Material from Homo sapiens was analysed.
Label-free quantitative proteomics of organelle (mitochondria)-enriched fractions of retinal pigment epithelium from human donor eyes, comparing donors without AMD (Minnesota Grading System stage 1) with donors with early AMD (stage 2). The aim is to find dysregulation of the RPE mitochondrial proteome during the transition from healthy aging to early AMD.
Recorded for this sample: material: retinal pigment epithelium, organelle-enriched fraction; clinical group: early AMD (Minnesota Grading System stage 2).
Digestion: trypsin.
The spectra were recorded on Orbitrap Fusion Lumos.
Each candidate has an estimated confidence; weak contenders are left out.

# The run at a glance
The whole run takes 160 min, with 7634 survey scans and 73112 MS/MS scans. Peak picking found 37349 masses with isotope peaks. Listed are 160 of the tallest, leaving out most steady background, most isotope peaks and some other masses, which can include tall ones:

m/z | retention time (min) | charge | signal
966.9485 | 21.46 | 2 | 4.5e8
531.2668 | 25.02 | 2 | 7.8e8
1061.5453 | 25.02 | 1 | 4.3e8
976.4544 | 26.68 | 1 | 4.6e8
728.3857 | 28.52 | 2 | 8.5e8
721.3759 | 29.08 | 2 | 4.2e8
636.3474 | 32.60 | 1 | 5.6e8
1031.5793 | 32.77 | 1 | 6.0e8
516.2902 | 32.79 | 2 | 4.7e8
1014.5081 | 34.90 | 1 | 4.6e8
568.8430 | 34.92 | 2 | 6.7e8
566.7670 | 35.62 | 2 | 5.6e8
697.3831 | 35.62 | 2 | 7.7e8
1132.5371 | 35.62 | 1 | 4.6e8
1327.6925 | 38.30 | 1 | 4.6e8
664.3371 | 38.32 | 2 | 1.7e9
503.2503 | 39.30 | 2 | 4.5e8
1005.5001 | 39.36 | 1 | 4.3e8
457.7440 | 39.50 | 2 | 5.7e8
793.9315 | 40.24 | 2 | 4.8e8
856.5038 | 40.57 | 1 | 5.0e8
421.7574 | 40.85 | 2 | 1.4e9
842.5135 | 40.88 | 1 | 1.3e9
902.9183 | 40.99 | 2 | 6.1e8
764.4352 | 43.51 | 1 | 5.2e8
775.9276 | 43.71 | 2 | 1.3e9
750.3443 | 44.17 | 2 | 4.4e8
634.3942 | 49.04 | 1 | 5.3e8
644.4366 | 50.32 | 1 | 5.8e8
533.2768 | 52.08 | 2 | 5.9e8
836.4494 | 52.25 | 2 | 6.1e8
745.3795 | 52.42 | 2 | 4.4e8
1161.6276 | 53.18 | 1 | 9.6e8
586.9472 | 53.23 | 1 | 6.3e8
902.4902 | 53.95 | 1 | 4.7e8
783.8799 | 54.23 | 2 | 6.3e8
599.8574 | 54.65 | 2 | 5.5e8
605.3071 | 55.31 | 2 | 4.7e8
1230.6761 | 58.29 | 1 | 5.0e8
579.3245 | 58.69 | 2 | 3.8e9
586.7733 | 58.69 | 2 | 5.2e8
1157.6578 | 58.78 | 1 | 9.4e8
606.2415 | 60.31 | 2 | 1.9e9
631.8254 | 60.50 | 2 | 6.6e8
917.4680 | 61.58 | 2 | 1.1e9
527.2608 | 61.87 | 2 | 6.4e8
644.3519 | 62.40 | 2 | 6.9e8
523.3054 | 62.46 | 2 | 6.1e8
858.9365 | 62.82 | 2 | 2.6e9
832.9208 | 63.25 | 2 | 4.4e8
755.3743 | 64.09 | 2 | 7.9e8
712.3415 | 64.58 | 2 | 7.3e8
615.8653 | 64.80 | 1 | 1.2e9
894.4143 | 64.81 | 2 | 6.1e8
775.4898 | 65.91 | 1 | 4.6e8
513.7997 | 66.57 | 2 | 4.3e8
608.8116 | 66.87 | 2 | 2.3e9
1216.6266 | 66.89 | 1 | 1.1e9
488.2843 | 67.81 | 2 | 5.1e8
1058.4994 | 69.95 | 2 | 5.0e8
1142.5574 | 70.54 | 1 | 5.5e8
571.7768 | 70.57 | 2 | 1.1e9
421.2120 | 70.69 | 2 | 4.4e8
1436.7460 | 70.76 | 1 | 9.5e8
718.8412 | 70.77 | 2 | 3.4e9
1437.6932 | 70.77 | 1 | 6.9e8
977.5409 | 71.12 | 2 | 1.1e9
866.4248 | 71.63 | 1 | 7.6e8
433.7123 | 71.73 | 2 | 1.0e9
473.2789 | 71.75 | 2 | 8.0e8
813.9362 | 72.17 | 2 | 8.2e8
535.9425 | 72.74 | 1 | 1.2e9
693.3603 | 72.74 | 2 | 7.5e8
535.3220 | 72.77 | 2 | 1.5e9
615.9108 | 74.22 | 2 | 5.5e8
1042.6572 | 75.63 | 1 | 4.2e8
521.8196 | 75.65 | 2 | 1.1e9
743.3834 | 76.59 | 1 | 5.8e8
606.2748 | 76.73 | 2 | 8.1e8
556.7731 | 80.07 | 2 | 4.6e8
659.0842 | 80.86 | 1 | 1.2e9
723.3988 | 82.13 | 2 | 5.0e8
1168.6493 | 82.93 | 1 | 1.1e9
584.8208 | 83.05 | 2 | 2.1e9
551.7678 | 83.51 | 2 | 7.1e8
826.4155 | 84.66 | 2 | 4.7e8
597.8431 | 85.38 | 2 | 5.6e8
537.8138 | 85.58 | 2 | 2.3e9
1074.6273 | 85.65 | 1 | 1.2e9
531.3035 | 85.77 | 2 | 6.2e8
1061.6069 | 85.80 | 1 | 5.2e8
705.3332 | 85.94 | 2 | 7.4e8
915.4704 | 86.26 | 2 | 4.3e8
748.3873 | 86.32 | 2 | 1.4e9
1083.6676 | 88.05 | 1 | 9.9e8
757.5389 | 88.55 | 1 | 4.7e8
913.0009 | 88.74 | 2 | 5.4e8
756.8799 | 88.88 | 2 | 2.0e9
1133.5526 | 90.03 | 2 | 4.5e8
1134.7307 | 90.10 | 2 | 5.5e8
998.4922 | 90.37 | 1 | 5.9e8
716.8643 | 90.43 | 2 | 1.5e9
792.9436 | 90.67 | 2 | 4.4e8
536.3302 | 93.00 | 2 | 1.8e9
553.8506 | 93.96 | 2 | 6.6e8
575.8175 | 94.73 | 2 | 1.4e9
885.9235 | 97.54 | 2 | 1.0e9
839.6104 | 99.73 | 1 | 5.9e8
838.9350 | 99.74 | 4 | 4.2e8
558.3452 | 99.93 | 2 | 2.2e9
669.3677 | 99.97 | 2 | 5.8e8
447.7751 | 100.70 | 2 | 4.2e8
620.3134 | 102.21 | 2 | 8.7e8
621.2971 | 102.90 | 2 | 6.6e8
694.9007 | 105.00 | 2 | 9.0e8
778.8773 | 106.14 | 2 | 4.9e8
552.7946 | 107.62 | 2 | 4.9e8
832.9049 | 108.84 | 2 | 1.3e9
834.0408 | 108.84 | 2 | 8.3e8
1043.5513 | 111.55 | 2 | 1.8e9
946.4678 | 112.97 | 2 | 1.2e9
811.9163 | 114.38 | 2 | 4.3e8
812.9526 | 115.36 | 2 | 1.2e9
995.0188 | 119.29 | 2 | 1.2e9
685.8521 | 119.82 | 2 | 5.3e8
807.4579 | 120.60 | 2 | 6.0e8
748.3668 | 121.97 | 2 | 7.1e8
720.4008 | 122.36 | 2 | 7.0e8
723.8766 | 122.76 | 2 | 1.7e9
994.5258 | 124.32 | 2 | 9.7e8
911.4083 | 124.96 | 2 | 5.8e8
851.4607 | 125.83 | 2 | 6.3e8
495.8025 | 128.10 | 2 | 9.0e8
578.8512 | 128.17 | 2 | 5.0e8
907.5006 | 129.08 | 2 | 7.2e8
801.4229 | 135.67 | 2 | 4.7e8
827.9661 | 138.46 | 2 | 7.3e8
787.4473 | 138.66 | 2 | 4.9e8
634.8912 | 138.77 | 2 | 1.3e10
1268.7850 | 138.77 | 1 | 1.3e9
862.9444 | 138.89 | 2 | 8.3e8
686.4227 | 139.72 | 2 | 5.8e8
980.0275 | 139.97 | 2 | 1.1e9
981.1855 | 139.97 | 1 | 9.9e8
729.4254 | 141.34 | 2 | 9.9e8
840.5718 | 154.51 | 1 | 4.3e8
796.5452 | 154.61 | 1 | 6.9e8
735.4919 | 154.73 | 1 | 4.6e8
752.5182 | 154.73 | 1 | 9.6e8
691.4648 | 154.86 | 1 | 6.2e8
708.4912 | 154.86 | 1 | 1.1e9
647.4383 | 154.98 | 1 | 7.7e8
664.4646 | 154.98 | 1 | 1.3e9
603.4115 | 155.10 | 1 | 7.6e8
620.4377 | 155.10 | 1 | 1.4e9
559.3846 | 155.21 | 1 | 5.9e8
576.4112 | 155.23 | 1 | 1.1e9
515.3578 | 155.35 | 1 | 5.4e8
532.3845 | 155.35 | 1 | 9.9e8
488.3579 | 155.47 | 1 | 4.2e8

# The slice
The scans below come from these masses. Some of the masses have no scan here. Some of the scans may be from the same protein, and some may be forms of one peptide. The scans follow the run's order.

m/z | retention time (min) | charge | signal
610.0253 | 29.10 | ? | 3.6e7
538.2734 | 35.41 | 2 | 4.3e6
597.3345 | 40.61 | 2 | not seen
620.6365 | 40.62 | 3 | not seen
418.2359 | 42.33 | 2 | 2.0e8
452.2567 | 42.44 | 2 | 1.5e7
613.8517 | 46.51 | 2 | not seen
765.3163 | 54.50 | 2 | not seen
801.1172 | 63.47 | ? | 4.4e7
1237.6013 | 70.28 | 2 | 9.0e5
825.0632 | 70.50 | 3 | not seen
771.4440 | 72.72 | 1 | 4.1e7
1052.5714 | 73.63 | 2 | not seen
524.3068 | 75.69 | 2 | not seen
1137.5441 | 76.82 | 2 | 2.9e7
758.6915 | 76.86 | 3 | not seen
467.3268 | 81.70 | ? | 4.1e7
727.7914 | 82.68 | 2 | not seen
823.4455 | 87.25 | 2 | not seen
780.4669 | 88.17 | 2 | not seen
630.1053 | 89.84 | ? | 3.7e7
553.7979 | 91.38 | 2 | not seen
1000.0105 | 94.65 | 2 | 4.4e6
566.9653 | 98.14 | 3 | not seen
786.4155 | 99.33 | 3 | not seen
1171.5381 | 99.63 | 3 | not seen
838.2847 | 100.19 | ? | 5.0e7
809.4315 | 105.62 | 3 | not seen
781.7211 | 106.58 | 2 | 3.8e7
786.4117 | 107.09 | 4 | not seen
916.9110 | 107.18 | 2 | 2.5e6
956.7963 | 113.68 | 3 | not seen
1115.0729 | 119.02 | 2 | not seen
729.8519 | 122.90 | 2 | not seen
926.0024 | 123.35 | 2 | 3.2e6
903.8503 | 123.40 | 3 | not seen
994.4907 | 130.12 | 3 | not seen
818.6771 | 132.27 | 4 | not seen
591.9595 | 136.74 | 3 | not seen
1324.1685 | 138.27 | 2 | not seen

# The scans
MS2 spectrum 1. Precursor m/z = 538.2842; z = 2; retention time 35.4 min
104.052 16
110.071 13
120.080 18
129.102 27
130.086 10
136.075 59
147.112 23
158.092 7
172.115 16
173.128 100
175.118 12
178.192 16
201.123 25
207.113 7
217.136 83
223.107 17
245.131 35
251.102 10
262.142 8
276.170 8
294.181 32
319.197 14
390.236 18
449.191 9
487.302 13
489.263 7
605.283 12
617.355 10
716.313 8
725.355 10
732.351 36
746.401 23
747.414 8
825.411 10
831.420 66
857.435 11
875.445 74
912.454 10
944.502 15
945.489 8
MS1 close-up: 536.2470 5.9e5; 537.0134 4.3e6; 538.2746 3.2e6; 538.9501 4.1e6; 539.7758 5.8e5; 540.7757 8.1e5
Sequence: SLEENLATAK - 0.99
Source protein: Leucine zipper transcription factor-like protein 1 (LZTFL1, Q9NQ48)
Labelled peaks:
ion	m/z
y1	147.112
y3	319.197
y4	390.236
y6	617.355
y7	746.401
y8	875.445
b2	201.123
y1-H2O	129.102
y1-NH3	130.086
y8-H2O	857.435
a2	173.128

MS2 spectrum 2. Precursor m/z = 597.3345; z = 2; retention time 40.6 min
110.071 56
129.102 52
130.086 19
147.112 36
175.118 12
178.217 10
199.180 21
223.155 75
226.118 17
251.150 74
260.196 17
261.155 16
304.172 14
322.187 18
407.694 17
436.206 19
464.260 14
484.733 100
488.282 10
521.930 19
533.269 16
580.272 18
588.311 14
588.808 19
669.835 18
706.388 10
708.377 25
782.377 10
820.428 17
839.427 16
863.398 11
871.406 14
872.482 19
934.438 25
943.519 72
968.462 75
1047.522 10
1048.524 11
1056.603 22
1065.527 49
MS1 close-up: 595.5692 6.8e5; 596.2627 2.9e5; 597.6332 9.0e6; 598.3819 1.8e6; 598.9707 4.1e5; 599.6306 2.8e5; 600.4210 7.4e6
Sequence: HLAAALENLNK - 0.99
Source protein: WASH complex subunit 5 (WASHC5, Q12768)
Labelled peaks:
ion	m/z
y1	147.112
y2	261.155
y4	488.282
y8	872.482
y9	943.519
y10	1056.603
b2	251.150
b3	322.187
b5	464.260
b7	706.388
b8	820.428
y1-H2O	129.102
y1-NH3	130.086
b3-H2O	304.172
a2	223.155
imm H	110.071
Likely co-fragmented peptide: KPEMFETAIK, charge 2, m/z 597.31; its peaks: y2 260.196, y7 839.427, b7 863.398, b8 934.438, b9 1047.522, y9 1065.527

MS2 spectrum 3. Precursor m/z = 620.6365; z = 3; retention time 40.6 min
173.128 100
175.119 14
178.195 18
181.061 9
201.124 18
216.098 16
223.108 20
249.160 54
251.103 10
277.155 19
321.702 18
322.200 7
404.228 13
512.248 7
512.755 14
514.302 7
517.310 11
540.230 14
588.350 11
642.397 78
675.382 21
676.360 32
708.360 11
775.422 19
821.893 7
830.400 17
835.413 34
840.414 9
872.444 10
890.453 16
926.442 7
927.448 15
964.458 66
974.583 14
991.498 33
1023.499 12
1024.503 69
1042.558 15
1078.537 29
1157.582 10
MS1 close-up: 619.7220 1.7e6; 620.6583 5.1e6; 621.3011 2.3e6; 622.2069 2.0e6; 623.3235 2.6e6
Sequence: SLSGTQEDGLDDPRLEK - 0.90
Source protein: Alpha-2-macroglobulin receptor-associated protein (LRPAP1, P30533)
Labelled peaks:
ion	m/z
y5	642.397
y5²⁺	321.702
y7	872.444
y9	1042.558
y10	1157.582
y15²⁺	830.400
b2	201.124
y15-NH3²⁺	821.893
a2	173.128

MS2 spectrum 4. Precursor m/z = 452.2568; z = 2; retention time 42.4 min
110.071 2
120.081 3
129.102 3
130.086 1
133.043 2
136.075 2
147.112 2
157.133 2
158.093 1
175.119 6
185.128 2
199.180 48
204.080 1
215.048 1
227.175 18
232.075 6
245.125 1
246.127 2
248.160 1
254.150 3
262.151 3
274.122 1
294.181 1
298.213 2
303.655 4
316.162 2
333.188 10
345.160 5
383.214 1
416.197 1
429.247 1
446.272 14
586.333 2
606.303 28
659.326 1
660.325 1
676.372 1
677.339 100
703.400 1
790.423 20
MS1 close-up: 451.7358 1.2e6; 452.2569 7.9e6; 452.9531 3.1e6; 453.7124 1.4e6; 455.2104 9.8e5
Sequence: LLAC[Carbamidomethyl]IASR - 0.99
Source protein: Small ribosomal subunit protein eS8 (RPS8, P62241)
Labelled peaks:
ion	m/z
y1	175.119
y2	262.151
y3	333.188
y4	446.272
y5	606.303
y5²⁺	303.655
y6	677.339
y7	790.423
b2	227.175
b3	298.213
y1-NH3	158.093
y2-NH3	245.125
y3-NH3	316.162
y4-NH3	429.247
y6-H2O	659.326
a2	199.180
internal-LA-CO	157.133
internal-LA	185.128
internal-AC[Carbamidomethyl]-CO	204.080
internal-AC[Carbamidomethyl]	232.075
internal-C[Carbamidomethyl]I-CO	246.127
internal-C[Carbamidomethyl]I	274.122
internal-LAC[Carbamidomethyl]	345.160
internal-AC[Carbamidomethyl]IA	416.197
imm C(cam)	133.043

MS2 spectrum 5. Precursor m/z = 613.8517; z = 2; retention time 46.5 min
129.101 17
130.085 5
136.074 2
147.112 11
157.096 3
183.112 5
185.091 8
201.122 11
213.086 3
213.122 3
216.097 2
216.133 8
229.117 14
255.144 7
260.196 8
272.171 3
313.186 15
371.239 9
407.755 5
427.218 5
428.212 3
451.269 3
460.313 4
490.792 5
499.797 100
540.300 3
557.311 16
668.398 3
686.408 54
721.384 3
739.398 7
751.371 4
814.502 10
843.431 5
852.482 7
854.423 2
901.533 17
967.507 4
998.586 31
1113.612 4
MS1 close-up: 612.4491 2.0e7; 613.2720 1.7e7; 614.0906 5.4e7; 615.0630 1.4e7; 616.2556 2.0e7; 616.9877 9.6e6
Sequence: IDPSKPESILK - 0.99
Source protein: LRP chaperone MESD (MESD, Q14696)
Labelled peaks:
ion	m/z
y1	147.112
y2	260.196
y4	460.313
y6	686.408
y7	814.502
y7²⁺	407.755
y8	901.533
y8²⁺	451.269
y9	998.586
y9²⁺	499.797
y10	1113.612
y10²⁺	557.311
b2	229.117
b8	854.423
b9	967.507
y1-H2O	129.101
y1-NH3	130.085
y6-H2O	668.398
y9-H2O²⁺	490.792
a2	201.122
internal-PS-CO	157.096
internal-PS	185.091
internal-DP	213.086
internal-SK	216.133
internal-PSK	313.186
internal-PESI	427.218
internal-DPSK	428.212
internal-PESIL	540.300

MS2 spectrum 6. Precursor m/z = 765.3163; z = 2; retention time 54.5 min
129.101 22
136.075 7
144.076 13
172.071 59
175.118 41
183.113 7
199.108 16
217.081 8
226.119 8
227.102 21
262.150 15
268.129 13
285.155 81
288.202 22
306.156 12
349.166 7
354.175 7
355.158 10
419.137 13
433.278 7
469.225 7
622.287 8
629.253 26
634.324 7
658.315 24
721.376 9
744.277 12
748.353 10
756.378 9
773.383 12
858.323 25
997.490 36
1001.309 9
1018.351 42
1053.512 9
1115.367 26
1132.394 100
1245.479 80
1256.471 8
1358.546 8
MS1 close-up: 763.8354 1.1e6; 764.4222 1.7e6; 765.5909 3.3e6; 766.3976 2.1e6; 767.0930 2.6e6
Sequence: NGLLNC[Carbamidomethyl]NDC[Carbamidomethyl]YMR - 0.99
Source protein: LIM and calponin homology domains-containing protein 1 (LIMCH1, Q9UPQ0)
Labelled peaks:
ion	m/z
y1	175.118
y2	306.156
y3	469.225
y4	629.253
y5	744.277
y6	858.323
y7	1018.351
y8	1132.394
y9	1245.479
b2	172.071
b3	285.155
y8-NH3	1115.367
b3-NH3	268.129
a2	144.076
imm Y	136.075

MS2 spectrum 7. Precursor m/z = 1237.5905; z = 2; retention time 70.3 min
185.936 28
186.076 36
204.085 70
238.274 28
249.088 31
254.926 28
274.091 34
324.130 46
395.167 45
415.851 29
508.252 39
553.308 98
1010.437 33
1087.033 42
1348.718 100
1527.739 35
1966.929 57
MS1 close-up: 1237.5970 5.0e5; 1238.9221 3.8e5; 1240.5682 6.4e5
Sequence: EGHALGGGMEADGPASLQELPPSPR isolated at M+1 - 0.90
Source protein: F-box only protein 50 (NCCRP1, Q6ZVX7)
Labelled peaks:
ion	m/z
y5	553.308
y13	1348.718
b3	324.130
b4	395.167
b5	508.252
b11	1010.437

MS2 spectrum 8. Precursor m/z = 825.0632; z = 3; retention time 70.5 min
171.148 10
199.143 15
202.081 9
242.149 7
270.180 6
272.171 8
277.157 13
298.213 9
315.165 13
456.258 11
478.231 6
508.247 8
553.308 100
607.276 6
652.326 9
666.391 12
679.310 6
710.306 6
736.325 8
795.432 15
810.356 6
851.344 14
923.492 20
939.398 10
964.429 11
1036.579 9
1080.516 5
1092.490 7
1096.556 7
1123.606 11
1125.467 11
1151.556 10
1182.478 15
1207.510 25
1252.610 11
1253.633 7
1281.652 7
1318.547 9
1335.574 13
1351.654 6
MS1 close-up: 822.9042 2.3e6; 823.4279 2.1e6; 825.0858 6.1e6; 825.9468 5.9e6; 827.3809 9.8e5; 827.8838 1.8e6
Sequence: EGHALGGGMEADGPASLQELPPSPR - 0.99
Source protein: F-box only protein 50 (NCCRP1, Q6ZVX7)
Labelled peaks:
ion	m/z
y2	272.171
y4	456.258
y5	553.308
y5²⁺	277.157
y6	666.391
y7	795.432
y8	923.492
y9	1036.579
y10	1123.606
b5	508.247
b8	679.310
b9	810.356
b10	939.398
b12	1125.467
b13	1182.478
b16-H2O²⁺	710.306
b23-H2O²⁺	1092.490
internal-LQ	242.149

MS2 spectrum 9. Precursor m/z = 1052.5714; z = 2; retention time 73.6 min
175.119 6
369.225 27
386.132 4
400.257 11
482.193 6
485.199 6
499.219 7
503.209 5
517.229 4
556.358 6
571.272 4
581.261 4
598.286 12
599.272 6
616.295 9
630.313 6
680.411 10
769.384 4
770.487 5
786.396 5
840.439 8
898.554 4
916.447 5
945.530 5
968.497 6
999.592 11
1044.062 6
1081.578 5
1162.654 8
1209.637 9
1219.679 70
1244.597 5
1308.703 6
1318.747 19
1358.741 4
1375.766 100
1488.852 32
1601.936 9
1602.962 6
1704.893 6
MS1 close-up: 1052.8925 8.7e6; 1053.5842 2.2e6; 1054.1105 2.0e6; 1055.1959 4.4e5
Sequence: VN[Deamidated]NSSLIGVGYTQTLRPGVK - 0.90; or VNN[Deamidated]SSLIGVGYTQTLRPGVK - 0.05
The fragments leave the site open.
Source protein: Non-selective voltage-gated ion channel VDAC2 (VDAC2, P45880)
Labelled peaks under the best match:
ion	m/z
y4	400.257
y5	556.358
y7	770.487
y8	898.554
y9	999.592
y10	1162.654
y11	1219.679
y12	1318.747
y13	1375.766
y14	1488.852
y15	1601.936
y18²⁺	945.530
b5	503.209
b6	616.295
b8	786.396
b16	1704.893
y13-NH3	1358.741
b5-H2O	485.199
b6-H2O	598.286
b6-NH3	599.272
p-NH3²⁺	1044.062

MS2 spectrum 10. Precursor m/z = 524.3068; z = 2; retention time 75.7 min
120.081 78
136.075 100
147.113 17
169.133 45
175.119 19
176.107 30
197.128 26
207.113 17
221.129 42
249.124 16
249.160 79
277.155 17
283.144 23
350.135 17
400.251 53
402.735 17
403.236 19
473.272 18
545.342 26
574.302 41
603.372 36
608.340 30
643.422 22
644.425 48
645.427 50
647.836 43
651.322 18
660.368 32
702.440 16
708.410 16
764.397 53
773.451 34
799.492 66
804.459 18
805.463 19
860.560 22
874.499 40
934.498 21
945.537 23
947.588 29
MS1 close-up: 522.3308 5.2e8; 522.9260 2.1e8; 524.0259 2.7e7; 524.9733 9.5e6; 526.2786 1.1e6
Sequence: FTPVLTLEK - 0.99
Source protein: G protein-activated inward rectifier potassium channel 4 (KCNJ5, P48544)
Labelled peaks:
ion	m/z
y1	147.113
y5	603.372
y6	702.440
y7	799.492
y7²⁺	400.251
b2	249.124
a2	221.129
imm F	120.081
Likely co-fragmented peptide: LYFSDATLDKIER, charge 3, m/z 524.27; its peaks: y1 175.119, b2 277.155, y4 545.342, y5 660.368, y6 773.451, y7 874.499, y8 945.537

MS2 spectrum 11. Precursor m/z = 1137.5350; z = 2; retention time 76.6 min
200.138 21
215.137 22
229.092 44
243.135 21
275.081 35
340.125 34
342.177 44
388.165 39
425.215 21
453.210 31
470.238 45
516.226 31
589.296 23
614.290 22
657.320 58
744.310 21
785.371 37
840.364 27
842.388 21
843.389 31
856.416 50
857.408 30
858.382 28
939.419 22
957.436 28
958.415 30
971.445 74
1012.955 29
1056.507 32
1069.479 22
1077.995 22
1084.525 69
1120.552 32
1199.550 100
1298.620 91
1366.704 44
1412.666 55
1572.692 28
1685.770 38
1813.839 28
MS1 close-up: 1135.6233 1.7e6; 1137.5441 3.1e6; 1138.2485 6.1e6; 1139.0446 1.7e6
Sequence: LEGGKGDQADLDVNC[Carbamidomethyl]LQNNLT - 0.99
Source protein: Chondroitin sulfate proteoglycan 5 (CSPG5, O95196)
Labelled peaks:
ion	m/z
y5	589.296
b2	243.135
b7	657.320
b8	785.371
b9	856.416
b10	971.445
b11	1084.525
b12	1199.550
b13	1298.620
b14	1412.666
b15	1572.692
b16	1685.770
b16²⁺	843.389
b17	1813.839
b20²⁺	1077.995
b19-NH3²⁺	1012.955
b20-NH3²⁺	1069.479
a2	215.137
internal-NN	229.092
internal-NC[Carbamidomethyl]	275.081
internal-NNL	342.177
internal-NC[Carbamidomethyl]L	388.165
internal-LQNN	470.238
internal-NC[Carbamidomethyl]LQ	516.226

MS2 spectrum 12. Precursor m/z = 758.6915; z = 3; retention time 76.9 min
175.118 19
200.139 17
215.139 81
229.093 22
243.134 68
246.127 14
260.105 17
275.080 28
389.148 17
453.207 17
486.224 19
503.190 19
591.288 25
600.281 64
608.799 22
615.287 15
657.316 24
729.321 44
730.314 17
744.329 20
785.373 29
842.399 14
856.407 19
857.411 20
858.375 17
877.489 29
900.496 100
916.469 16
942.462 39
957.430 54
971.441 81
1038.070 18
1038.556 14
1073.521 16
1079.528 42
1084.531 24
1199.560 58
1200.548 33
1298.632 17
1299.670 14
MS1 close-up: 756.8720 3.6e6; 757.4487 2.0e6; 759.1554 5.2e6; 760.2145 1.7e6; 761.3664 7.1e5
The same neutral mass as scan 11, in a different charge state and at about the same time. The peaks in common include that scan's b2, b7, b8, b9, b10, b11, b12 and b13.
Sequence: LEGGKGDQADLDVNC[Carbamidomethyl]LQNNLT - 0.90
Source protein: Chondroitin sulfate proteoglycan 5 (CSPG5, O95196)
Labelled peaks:
ion	m/z
b2	243.134
b7	657.316
b8	785.373
b9	856.407
b10	971.441
b10²⁺	486.224
b11	1084.531
b12	1199.560
b12²⁺	600.281
b13	1298.632
a2	215.139
b9 isotope	857.411

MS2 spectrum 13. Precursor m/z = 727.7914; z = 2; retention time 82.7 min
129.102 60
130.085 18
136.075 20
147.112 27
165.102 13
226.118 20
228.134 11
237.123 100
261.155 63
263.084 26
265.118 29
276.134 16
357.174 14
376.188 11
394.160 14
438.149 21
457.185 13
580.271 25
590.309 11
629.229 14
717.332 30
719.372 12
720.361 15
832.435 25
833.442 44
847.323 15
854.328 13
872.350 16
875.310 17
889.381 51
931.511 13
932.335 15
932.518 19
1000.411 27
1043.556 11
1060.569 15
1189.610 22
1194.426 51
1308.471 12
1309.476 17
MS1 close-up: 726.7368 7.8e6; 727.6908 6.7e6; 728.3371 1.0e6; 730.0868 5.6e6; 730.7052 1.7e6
Sequence: C[Pyro-carbamidomethyl]FFQGDHGFDNK - 0.70; or something else - 0.30
Source protein: Autotaxin (ENPP2, Q13822), if the peptide is right
Labelled peaks:
ion	m/z
y1	147.112
y2	261.155
y3	376.188
y5	580.271
y6	717.332
y8	889.381
b3	438.149
b7	875.310
b8	932.335
b10	1194.426
b11	1308.471
y1-H2O	129.102
y1-NH3	130.085
y8-NH3	872.350
y9-NH3	1000.411
a2	263.084
a7	847.323
internal-FQ	276.134
internal-DHGF	457.185
b11 isotope	1309.476

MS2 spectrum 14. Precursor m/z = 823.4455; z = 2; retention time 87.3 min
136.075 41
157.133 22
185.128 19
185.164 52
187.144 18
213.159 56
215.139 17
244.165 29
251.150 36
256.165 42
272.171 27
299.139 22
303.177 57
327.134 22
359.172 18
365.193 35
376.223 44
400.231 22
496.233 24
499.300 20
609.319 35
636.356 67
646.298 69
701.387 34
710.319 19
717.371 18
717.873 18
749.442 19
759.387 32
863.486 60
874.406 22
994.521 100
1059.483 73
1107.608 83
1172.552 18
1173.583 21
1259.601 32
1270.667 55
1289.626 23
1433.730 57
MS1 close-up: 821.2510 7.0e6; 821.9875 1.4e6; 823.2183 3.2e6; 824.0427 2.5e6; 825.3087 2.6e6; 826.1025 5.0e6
Sequence: IVYYLMNIHVQPR - 0.99
Source protein: 6-phosphofructo-2-kinase/fructose-2,6-bisphosphatase 2 (PFKFB2, O60825) (or a close relative)
Labelled peaks:
ion	m/z
y2	272.171
y3	400.231
y4	499.300
y5	636.356
y6	749.442
y7	863.486
y8	994.521
y9	1107.608
y10	1270.667
y11	1433.730
y11²⁺	717.371
b2	213.159
b3	376.223
a2	185.164
internal-IH	251.150
internal-YY-CO	299.139
internal-YY	327.134
internal-LMN	359.172
internal-NIH	365.193
internal-MNIH	496.233
imm Y	136.075
y11²⁺ isotope	717.873
Likely co-fragmented peptide: AIAMSLGQDIPMDQR, charge 2, m/z 823.40; its peaks: b2 185.128, b3 256.165, y2 303.177, y5 646.298, y7 874.406, y9 1059.483, y11 1259.601

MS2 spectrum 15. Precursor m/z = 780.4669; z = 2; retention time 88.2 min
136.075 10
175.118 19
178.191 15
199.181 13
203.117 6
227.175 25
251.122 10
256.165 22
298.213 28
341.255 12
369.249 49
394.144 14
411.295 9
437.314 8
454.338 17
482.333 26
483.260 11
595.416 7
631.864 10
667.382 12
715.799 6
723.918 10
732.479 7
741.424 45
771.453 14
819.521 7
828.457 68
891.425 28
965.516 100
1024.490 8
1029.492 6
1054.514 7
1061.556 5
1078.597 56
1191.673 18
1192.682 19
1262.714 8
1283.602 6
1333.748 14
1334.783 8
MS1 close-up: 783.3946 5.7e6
Sequence: LLAALLHSPQLVER - 0.99
Source protein: Protein NCBP2AS2 (NCBP2AS2, Q69YL0)
Labelled peaks:
ion	m/z
y1	175.118
y6	741.424
y7	828.457
y8	965.516
y8²⁺	483.260
y9	1078.597
y10	1191.673
y11	1262.714
y11²⁺	631.864
y12	1333.748
y12²⁺	667.382
y13²⁺	723.918
b2	227.175
b3	298.213
b4	369.249
b5	482.333
b6	595.416
b7	732.479
a2	199.181
a4	341.255
a5	454.338
p-H2O²⁺	771.453
internal-LAA	256.165
y10 isotope	1192.682

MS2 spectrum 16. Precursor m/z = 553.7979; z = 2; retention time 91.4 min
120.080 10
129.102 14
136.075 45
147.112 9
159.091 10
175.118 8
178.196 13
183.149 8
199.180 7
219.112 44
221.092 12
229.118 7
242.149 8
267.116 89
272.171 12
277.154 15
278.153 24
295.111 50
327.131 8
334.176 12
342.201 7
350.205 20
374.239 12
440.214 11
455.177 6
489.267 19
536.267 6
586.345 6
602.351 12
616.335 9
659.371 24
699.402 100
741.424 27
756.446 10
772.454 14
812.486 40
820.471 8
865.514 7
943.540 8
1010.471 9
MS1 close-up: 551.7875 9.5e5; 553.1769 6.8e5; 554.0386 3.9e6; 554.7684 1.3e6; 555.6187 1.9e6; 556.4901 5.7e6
Sequence: YMLPLDNLK - 0.99
Source protein: Dynamin-2 (DNM2, P50570) (or a close relative)
Labelled peaks:
ion	m/z
y1	147.112
y3	374.239
y4	489.267
y5	602.351
y6	699.402
y6²⁺	350.205
y7	812.486
b2	295.111
y1-H2O	129.102
a2	267.116
internal-LD	229.118
internal-PLDN	440.214
imm Y	136.075

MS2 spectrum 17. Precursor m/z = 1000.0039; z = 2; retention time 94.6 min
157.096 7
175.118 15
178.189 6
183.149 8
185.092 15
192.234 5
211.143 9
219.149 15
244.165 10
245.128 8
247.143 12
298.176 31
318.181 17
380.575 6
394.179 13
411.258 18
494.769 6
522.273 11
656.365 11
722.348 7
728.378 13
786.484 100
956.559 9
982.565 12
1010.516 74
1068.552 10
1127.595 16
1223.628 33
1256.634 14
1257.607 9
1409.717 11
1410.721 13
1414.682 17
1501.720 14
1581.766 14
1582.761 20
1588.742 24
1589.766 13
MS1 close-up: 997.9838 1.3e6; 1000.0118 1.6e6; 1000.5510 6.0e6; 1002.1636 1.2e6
Sequence: SPILSSSASTSTLSSAKPFM - 0.90
Source protein: Testis-expressed protein 2 (TEX2, Q8IWB9)
Labelled peaks:
ion	m/z
y3	394.179
y4	522.273
y10	1068.552
y12	1256.634
y14	1414.682
y15	1501.720
y16	1588.742
b2	185.092
b3	298.176
b4	411.258
a2	157.096

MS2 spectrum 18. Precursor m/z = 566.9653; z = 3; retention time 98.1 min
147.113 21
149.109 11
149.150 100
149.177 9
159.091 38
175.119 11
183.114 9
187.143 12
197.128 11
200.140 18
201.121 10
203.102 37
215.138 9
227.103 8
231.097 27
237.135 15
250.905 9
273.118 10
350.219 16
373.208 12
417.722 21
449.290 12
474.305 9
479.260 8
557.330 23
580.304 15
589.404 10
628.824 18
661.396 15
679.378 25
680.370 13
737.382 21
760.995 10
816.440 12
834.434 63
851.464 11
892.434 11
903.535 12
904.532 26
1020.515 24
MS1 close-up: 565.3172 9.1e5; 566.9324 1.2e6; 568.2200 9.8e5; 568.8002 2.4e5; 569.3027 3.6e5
Sequence: TEIVHVWPGTDGFLK - 0.99
Source protein: Zinc finger FYVE domain-containing protein 1 (ZFYVE1, Q9HBF4)
Labelled peaks:
ion	m/z
y1	147.113
y7	737.382
y8	834.434
y8²⁺	417.722
y9	1020.515
y11²⁺	628.824
b2	231.097
b5	580.304
b6	679.378
a2	203.102
internal-VH	237.135
internal-IVH	350.219
internal-IVHV	449.290
internal-EIVH	479.260
imm W	159.091

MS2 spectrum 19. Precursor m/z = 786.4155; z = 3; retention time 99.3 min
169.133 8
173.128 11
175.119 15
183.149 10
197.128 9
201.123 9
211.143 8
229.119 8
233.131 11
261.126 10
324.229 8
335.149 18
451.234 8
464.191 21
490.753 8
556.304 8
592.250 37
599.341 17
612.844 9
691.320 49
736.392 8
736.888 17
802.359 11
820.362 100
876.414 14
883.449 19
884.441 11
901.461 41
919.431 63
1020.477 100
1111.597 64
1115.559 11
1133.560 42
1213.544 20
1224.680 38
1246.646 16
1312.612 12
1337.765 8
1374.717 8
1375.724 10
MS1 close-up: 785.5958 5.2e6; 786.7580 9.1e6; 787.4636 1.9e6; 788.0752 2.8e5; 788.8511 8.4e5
Sequence: KIEEVSNTPLLLTVEVQEC[Carbamidomethyl]R - 0.99
Source protein: Testis-expressed protein 2 (TEX2, Q8IWB9)
Labelled peaks:
ion	m/z
y1	175.119
y2	335.149
y3	464.191
y4	592.250
y5	691.320
y6	820.362
y7	919.431
y8	1020.477
y9	1133.560
y10	1246.646
b5	599.341
b8	901.461
b8²⁺	451.234
b10	1111.597
b10²⁺	556.304
b11	1224.680
b11²⁺	612.844
b12	1337.765
y9-H2O	1115.559
b8-H2O	883.449
b8-NH3	884.441
b9-H2O²⁺	490.753
internal-TV-CO	173.128
internal-PL-CO	183.149
internal-TV	201.123
internal-PL	211.143
internal-EV	229.119
internal-PLL	324.229

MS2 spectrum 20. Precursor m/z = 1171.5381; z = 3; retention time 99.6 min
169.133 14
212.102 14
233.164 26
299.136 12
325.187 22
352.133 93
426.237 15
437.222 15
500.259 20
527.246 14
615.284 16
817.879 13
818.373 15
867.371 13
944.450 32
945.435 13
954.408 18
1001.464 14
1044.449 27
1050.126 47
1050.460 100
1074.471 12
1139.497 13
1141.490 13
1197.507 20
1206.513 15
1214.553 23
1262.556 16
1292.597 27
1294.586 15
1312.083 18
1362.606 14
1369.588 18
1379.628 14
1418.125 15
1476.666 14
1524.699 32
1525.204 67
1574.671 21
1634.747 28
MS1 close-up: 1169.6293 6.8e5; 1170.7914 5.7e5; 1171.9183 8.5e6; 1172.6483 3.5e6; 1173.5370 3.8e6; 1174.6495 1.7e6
Sequence: MGYLPVQTVLEGDNMETPASSPQLSHDDTHSR - 0.90
Source protein: Isoform 9 of Dystrophin (DMD, P11532-15)
Labelled peaks:
ion	m/z
y4	500.259
y5	615.284
y7	867.371
y8	954.408
y11	1292.597
y12	1379.628
y15	1634.747
y15²⁺	817.879
y21²⁺	1141.490
y23²⁺	1262.556
y24²⁺	1312.083
y25²⁺	1362.606
y28²⁺	1524.699
b3	352.133
y9-NH3	1050.460
y22-NH3²⁺	1197.507
y26-NH3²⁺	1418.125
internal-PVQ	325.187
internal-PVQT	426.237
y15²⁺ isotope	818.373
y28²⁺ isotope	1525.204

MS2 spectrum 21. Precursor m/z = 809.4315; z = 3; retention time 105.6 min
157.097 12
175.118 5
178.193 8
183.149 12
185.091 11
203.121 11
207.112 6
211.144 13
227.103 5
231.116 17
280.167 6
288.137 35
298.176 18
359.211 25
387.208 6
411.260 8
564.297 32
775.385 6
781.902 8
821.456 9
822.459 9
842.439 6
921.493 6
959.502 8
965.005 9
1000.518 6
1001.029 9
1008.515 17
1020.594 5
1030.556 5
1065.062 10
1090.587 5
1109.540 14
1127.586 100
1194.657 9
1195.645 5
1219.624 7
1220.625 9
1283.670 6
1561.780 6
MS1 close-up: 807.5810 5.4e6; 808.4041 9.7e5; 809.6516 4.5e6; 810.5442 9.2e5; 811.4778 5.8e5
Against scan 17, this peptide measures about 427.28 Da heavier. Shared peaks include that scan's b2, b3 and b4. Moved by the same mass: scan 17's y3 to 821.456 (y7 here).
Sequence: SPILSSSASTSTLSSAKPFMSLVK - 0.90
Source protein: Testis-expressed protein 2 (TEX2, Q8IWB9)
Labelled peaks:
ion	m/z
y7	821.456
y9	1020.594
y11	1194.657
y16²⁺	842.439
y18²⁺	921.493
y19²⁺	965.005
y20²⁺	1008.515
y21²⁺	1065.062
b2	185.091
b3	298.176
b4	411.260
y10-NH3	1090.587
b3-H2O	280.167
a2	157.097
y7 isotope	822.459

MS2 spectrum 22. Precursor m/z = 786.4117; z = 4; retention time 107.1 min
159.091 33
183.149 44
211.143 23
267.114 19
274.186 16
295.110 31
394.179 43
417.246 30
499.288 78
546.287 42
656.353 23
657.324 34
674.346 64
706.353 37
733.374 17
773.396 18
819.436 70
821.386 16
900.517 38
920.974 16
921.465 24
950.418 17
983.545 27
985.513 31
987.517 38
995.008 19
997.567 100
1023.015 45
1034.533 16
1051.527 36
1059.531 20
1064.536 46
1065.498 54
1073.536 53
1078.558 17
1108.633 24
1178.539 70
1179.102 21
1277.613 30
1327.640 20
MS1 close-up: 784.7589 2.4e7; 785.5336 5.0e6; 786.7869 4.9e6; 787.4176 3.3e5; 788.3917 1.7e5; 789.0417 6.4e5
Sequence: TPLQHELPAWSERPPTFGTPLLQEAQAK - 0.90
Source protein: 5'-nucleotidase domain-containing protein 3 (NT5DC3, Q86UY8)
Labelled peaks:
ion	m/z
y4	417.246
y5	546.287
y6	674.346
y8	900.517
y9	997.567
y9²⁺	499.288
y18²⁺	985.513
y19²⁺	1078.558
b6	706.353
b7	819.436
b9	987.517
b13²⁺	773.396
b16²⁺	920.974
b18²⁺	1023.015
b19²⁺	1073.536
y6-NH3	657.324
b19-H2O²⁺	1064.536
internal-PL-CO	183.149
internal-PL	211.143
imm W	159.091

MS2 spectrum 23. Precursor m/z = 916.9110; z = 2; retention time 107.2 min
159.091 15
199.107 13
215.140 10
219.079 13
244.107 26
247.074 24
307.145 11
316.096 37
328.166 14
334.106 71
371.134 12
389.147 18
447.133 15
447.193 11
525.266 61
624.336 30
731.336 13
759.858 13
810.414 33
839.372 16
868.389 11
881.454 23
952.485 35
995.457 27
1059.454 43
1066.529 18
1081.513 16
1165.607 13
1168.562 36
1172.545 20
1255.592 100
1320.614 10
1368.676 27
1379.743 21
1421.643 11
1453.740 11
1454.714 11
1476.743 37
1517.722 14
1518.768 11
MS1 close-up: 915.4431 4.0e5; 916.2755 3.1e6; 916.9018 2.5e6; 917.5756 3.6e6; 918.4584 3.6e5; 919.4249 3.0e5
Sequence: MDSMLSSEAAWVSQYK - 0.99
Source protein: RAD50-interacting protein 1 (RINT1, Q6NUQ1)
Labelled peaks:
ion	m/z
y4	525.266
y5	624.336
y6	810.414
y7	881.454
y8	952.485
y10	1168.562
y11	1255.592
y12	1368.676
b2	247.074
b3	334.106
b3-H2O	316.096
b4-H2O	447.133
a2	219.079
internal-DSML	447.193
imm W	159.091

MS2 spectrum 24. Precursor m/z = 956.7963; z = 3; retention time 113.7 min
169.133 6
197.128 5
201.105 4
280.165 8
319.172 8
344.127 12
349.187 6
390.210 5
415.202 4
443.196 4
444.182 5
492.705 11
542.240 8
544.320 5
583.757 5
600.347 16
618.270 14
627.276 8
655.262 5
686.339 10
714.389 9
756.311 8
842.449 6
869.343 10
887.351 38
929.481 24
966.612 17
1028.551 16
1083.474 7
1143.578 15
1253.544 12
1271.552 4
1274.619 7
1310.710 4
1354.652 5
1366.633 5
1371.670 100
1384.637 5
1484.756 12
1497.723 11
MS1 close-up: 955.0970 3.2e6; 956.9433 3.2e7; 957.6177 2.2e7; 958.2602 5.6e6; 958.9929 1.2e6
Sequence: C[Carbamidomethyl]QTHQTMPVTSILPMDVSQNPLASGR - 0.99
Source protein: Visual pigment-like receptor peropsin (RRH, O14718)
Labelled peaks:
ion	m/z
y3	319.172
y4	390.210
y6	600.347
y7	714.389
y8	842.449
y9	929.481
y10	1028.551
y11	1143.578
y12	1274.619
y13	1371.670
y13²⁺	686.339
y14	1484.756
b5	655.262
b6	756.311
b7	887.351
b7²⁺	444.182
b8²⁺	492.705
b9	1083.474
b9²⁺	542.240
b11	1271.552
b12	1384.637
b13	1497.723
y7-NH3²⁺	349.187
b7-H2O	869.343
b10-H2O²⁺	583.757
b11-H2O	1253.544
b11-H2O²⁺	627.276
b12-H2O	1366.633
internal-PV-CO	169.133
internal-PV	197.128
internal-PMD	344.127
internal-PMDV	443.196

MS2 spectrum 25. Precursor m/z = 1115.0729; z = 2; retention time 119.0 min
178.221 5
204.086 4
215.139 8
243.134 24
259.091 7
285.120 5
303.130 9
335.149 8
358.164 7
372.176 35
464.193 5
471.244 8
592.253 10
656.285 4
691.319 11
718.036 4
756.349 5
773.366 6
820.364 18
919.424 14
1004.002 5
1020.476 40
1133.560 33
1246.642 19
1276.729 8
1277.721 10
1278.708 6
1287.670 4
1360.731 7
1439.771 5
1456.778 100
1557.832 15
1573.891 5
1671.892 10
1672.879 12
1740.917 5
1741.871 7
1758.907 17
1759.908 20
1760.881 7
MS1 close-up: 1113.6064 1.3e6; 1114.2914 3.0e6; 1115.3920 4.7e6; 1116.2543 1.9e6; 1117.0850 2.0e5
Relative to scan 19, the neutral mass is about 128.09 Da lighter. Shared peaks include that scan's y3, y4, y5, y6, y7, y8, y9 and y10. Moved by the same mass: scan 19's b5 to 471.244 (b4 here), b8 to 773.366 (b7 here).
Sequence: IEEVSNTPLLLTVEVQEC[Carbamidomethyl]R - 0.99
Source protein: Testis-expressed protein 2 (TEX2, Q8IWB9)
Labelled peaks:
ion	m/z
y2	335.149
y3	464.193
y4	592.253
y5	691.319
y6	820.364
y7	919.424
y8	1020.476
y9	1133.560
y10	1246.642
y12	1456.778
y13	1557.832
y14	1671.892
y15	1758.907
b2	243.134
b3	372.176
b4	471.244
b7	773.366
y12-NH3	1439.771
y15-NH3	1741.871
b7-NH3	756.349
a2	215.139
internal-EE	259.091
internal-SNT-H2O	285.120
internal-SNT	303.130
y15 isotope	1759.908

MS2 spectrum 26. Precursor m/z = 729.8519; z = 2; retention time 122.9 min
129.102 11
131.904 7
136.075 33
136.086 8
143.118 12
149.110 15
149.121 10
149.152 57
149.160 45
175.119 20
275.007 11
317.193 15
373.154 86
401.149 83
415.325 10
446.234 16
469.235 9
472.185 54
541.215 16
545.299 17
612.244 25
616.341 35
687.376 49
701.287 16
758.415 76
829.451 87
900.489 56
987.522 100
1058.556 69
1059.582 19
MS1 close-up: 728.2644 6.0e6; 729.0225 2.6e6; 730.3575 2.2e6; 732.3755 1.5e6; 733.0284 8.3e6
Sequence: C[Pyro-carbamidomethyl]SGIASAAAAAVEAAR - 0.70; or something else - 0.30
Source protein: Nicotinate-nucleotide pyrophosphorylase [carboxylating] (QPRT, Q15274), if the peptide is right
Labelled peaks:
ion	m/z
y1	175.119
y3	317.193
y4	446.234
y5	545.299
y6	616.341
y7	687.376
y8	758.415
y9	829.451
y10	900.489
y11	987.522
y12	1058.556
b4	401.149
b5	472.185
b8	701.287
b7-H2O	612.244
a4	373.154

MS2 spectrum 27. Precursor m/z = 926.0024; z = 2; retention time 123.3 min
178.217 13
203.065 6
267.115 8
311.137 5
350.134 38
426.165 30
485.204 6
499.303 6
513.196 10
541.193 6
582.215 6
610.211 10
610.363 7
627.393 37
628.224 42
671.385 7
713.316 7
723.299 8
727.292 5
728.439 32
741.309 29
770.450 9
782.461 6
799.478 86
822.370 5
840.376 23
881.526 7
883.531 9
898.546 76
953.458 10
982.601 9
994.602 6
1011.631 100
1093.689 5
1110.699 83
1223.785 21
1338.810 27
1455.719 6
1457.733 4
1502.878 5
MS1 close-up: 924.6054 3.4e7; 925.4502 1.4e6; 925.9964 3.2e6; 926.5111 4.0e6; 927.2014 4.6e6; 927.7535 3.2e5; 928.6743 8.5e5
Sequence: SDFYDIVLVATPLNRK - 0.99
Source protein: Prenylcysteine oxidase 1 (PCYOX1, Q9UHG3)
Labelled peaks:
ion	m/z
y5	627.393
y6	728.439
y7	799.478
y8	898.546
y9	1011.631
y10	1110.699
y11	1223.785
y12	1338.810
b2	203.065
b3	350.134
b4	513.196
b5	628.224
b6	741.309
b7	840.376
b8	953.458
y5-NH3	610.363
y8-NH3	881.526
y9-NH3	994.602
b5-H2O	610.211
b6-H2O	723.299
b7-H2O	822.370
a4	485.204
a6	713.316
internal-FY	311.137
internal-DFY	426.165
internal-DFYD	541.193

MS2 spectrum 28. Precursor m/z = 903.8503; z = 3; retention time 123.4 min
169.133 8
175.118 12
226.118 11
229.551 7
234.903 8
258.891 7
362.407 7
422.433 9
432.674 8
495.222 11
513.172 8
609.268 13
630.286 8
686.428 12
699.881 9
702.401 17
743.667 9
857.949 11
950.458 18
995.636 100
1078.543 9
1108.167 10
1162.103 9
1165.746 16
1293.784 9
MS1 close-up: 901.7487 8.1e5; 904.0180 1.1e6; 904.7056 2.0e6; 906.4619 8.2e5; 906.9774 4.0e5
Sequence: N[Deamidated]ELHNLLDKPQLQGIPVLVLGNKR - 0.85; or something else - 0.15
Source protein: ADP-ribosylation factor-like protein 8A (ARL8A, Q96BM9) (or a close relative)
Labelled peaks:
ion	m/z
y1	175.118
y6	686.428
y9	995.636
y11	1165.746
y12	1293.784
y20²⁺	1108.167
b4	495.222
b5	609.268
b8	950.458
b9	1078.543
b15²⁺	857.949
b12-H2O²⁺	699.881
internal-PQ	226.118

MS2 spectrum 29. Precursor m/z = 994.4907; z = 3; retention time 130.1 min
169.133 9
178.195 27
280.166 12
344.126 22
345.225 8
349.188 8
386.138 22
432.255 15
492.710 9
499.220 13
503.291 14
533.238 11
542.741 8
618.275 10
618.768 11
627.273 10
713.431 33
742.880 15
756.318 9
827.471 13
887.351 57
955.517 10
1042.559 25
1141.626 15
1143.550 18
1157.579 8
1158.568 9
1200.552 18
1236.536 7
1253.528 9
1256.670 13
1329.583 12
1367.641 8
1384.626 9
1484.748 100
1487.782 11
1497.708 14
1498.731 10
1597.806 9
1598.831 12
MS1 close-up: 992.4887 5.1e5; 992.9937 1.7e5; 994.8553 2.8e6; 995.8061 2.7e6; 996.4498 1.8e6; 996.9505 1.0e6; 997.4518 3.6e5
Relative to scan 24, the neutral mass is about 113.08 Da heavier. Recurring here: that scan's b6, b7, b8²⁺, b12 and b13. Moved by the same mass: scan 24's y3 to 432.255 (y4 here), y4 to 503.291 (y5 here), y6 to 713.431 (y7 here), y7 to 827.471 (y8 here), y8 to 955.517 (y9 here).
Sequence: C[Carbamidomethyl]QTHQTMPVTSILPMDVSQNPLASGRI - 0.99
Source protein: Visual pigment-like receptor peropsin (RRH, O14718)
Labelled peaks:
ion	m/z
y3	345.225
y4	432.255
y5	503.291
y7	713.431
y8	827.471
y9	955.517
y10	1042.559
y11	1141.626
y12	1256.670
y14	1484.748
y14²⁺	742.880
y15	1597.806
b6	756.318
b7	887.351
b8²⁺	492.710
b12	1384.626
b13	1497.708
b9-H2O²⁺	533.238
b11-H2O	1253.528
b11-H2O²⁺	627.273
internal-PMD	344.126

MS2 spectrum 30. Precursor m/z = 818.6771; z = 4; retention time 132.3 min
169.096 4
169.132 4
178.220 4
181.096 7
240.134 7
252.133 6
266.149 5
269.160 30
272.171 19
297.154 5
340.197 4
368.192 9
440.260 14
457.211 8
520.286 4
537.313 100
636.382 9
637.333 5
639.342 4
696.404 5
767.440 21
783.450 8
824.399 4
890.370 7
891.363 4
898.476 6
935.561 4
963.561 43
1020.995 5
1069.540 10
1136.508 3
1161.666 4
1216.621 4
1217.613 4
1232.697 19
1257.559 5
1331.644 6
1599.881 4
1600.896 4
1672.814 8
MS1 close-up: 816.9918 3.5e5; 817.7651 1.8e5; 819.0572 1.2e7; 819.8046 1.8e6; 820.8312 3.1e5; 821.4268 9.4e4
Sequence: KPAAGLSAAPVPTAPAAGAPLMDFGNDFVPPAPR - 0.90
Source protein: Reticulon-4 (RTN4, Q9NQC3)
Labelled peaks:
ion	m/z
y2	272.171
y4	440.260
y5	537.313
y5²⁺	269.160
y6	636.382
y7	783.450
y8	898.476
y10	1069.540
y12	1331.644
y15	1672.814
b8	696.404
b9	767.440
b11	963.561
b13	1161.666
b14	1232.697
b19	1599.881
y5-NH3	520.286
a11	935.561
internal-PA	169.096
internal-PAA	240.134
internal-PPA	266.149
internal-PAAG	297.154
internal-PAAGA	368.192
internal-PLMD	457.211
b19 isotope	1600.896

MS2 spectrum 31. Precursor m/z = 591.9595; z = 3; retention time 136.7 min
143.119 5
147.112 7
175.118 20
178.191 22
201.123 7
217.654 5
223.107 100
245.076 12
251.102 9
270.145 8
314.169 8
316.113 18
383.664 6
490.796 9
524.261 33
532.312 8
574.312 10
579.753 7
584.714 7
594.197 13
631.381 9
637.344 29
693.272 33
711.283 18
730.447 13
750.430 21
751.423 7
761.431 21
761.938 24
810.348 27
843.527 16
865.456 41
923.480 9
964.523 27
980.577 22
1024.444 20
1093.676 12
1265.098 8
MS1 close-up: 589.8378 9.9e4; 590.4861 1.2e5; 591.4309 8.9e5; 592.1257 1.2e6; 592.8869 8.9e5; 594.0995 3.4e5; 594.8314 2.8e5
Sequence: RGS[Phospho]SGSVVVDLLYWR - 0.45; or RGSS[Phospho]GSVVVDLLYWR - 0.45
The fragments leave the site open.
Source protein: a variant or close relative of Reticulon-4 (RTN4, Q9NQC3)
Labelled peaks under the best match:
ion	m/z
y1	175.118
y3	524.261
y4	637.344
y5	750.430
y6	865.456
y7	964.523
b7	711.283
b8	810.348
b10	1024.444
b6-H2O	594.197
b7-H2O	693.272
internal-VVD	314.169

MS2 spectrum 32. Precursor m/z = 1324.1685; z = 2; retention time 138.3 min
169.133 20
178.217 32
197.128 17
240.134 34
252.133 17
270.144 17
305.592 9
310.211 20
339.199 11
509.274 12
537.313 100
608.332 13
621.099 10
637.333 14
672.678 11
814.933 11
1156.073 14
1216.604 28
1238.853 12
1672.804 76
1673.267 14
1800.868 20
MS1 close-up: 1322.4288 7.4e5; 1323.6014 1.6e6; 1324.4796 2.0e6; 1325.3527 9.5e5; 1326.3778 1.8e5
Relative to scan 30, this peptide measures about 624.36 Da lighter. Recurring here: that scan's y15. Shifted by that mass: scan 30's b11 to 339.199 (b4 here), b13 to 537.313 (b6 here), b14 to 608.332 (b7 here).
Sequence: AAPVPTAPAAGAPLMDFGNDFVPPAPR - 0.90
Source protein: Reticulon-4 (RTN4, Q9NQC3)
Labelled peaks:
ion	m/z
y11	1216.604
y15	1672.804
y17	1800.868
b3	240.134
b4	339.199
b6	537.313
b7	608.332
internal-PV-CO	169.133
internal-PV	197.128
internal-PTA-H2O	252.133
internal-PTA	270.144

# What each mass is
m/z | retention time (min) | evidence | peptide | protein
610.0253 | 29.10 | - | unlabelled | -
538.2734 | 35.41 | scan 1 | SLEENLATAK | LZTFL1
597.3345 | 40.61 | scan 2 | HLAAALENLNK | WASHC5
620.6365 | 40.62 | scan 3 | SLSGTQEDGLDDPRLEK | LRPAP1
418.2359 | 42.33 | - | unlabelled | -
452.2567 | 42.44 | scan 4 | LLAC[Carbamidomethyl]IASR | RPS8
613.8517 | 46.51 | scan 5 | IDPSKPESILK | MESD
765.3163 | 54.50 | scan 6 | NGLLNC[Carbamidomethyl]NDC[Carbamidomethyl]YMR | LIMCH1
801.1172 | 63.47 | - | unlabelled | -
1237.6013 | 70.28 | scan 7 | EGHALGGGMEADGPASLQELPPSPR isolated at M+1 | NCCRP1
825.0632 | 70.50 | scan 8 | EGHALGGGMEADGPASLQELPPSPR | NCCRP1
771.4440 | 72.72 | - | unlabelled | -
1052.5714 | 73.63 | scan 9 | VN[Deamidated]NSSLIGVGYTQTLRPGVK (site uncertain) | VDAC2
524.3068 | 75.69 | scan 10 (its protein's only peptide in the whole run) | FTPVLTLEK | KCNJ5 (rests on one peptide)
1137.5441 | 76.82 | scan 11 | LEGGKGDQADLDVNC[Carbamidomethyl]LQNNLT | CSPG5
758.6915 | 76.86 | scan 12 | LEGGKGDQADLDVNC[Carbamidomethyl]LQNNLT | CSPG5
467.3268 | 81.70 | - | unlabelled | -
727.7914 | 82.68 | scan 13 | C[Pyro-carbamidomethyl]FFQGDHGFDNK (uncertain) | ENPP2, if the peptide is right
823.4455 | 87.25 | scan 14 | IVYYLMNIHVQPR | PFKFB2 (or a close relative)
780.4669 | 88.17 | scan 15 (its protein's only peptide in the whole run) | LLAALLHSPQLVER | NCBP2AS2 (rests on one peptide)
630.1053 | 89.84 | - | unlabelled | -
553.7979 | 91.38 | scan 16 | YMLPLDNLK | DNM2 (or a close relative)
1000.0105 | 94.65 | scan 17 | SPILSSSASTSTLSSAKPFM | TEX2
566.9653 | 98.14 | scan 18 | TEIVHVWPGTDGFLK | ZFYVE1
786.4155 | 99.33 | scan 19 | KIEEVSNTPLLLTVEVQEC[Carbamidomethyl]R | TEX2
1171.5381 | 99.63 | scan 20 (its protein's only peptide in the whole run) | MGYLPVQTVLEGDNMETPASSPQLSHDDTHSR | DMD (rests on one peptide)
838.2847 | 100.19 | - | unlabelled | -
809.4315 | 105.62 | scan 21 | SPILSSSASTSTLSSAKPFMSLVK | TEX2
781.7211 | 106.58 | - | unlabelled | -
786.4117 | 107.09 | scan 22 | TPLQHELPAWSERPPTFGTPLLQEAQAK | NT5DC3
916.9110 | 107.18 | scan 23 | MDSMLSSEAAWVSQYK | RINT1
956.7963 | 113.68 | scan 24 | C[Carbamidomethyl]QTHQTMPVTSILPMDVSQNPLASGR | RRH
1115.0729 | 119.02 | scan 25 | IEEVSNTPLLLTVEVQEC[Carbamidomethyl]R | TEX2
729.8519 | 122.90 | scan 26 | C[Pyro-carbamidomethyl]SGIASAAAAAVEAAR (uncertain) | QPRT, if the peptide is right
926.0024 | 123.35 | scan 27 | SDFYDIVLVATPLNRK | PCYOX1
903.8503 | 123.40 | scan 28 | N[Deamidated]ELHNLLDKPQLQGIPVLVLGNKR | ARL8A (or a close relative)
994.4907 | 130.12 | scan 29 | C[Carbamidomethyl]QTHQTMPVTSILPMDVSQNPLASGRI | RRH
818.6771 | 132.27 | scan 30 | KPAAGLSAAPVPTAPAAGAPLMDFGNDFVPPAPR | RTN4
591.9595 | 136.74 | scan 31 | RGS[Phospho]SGSVVVDLLYWR (site uncertain) | a variant or close relative of RTN4
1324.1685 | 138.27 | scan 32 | AAPVPTAPAAGAPLMDFGNDFVPPAPR | RTN4

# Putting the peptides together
- Scans 17, 19, 21 and 25: 4 peptides of Testis-expressed protein 2 (TEX2, Q8IWB9). These scans cover residues 170-193 and 1012-1031 of its 1127 residues.
- Scans 24 and 29: 2 peptides of Visual pigment-like receptor peropsin (RRH, O14718). These scans cover residues 311-337 of its 337 residues.
- Scans 30, 31 and 32: 3 peptides of Reticulon-4 (RTN4, Q9NQC3) or of its close relatives.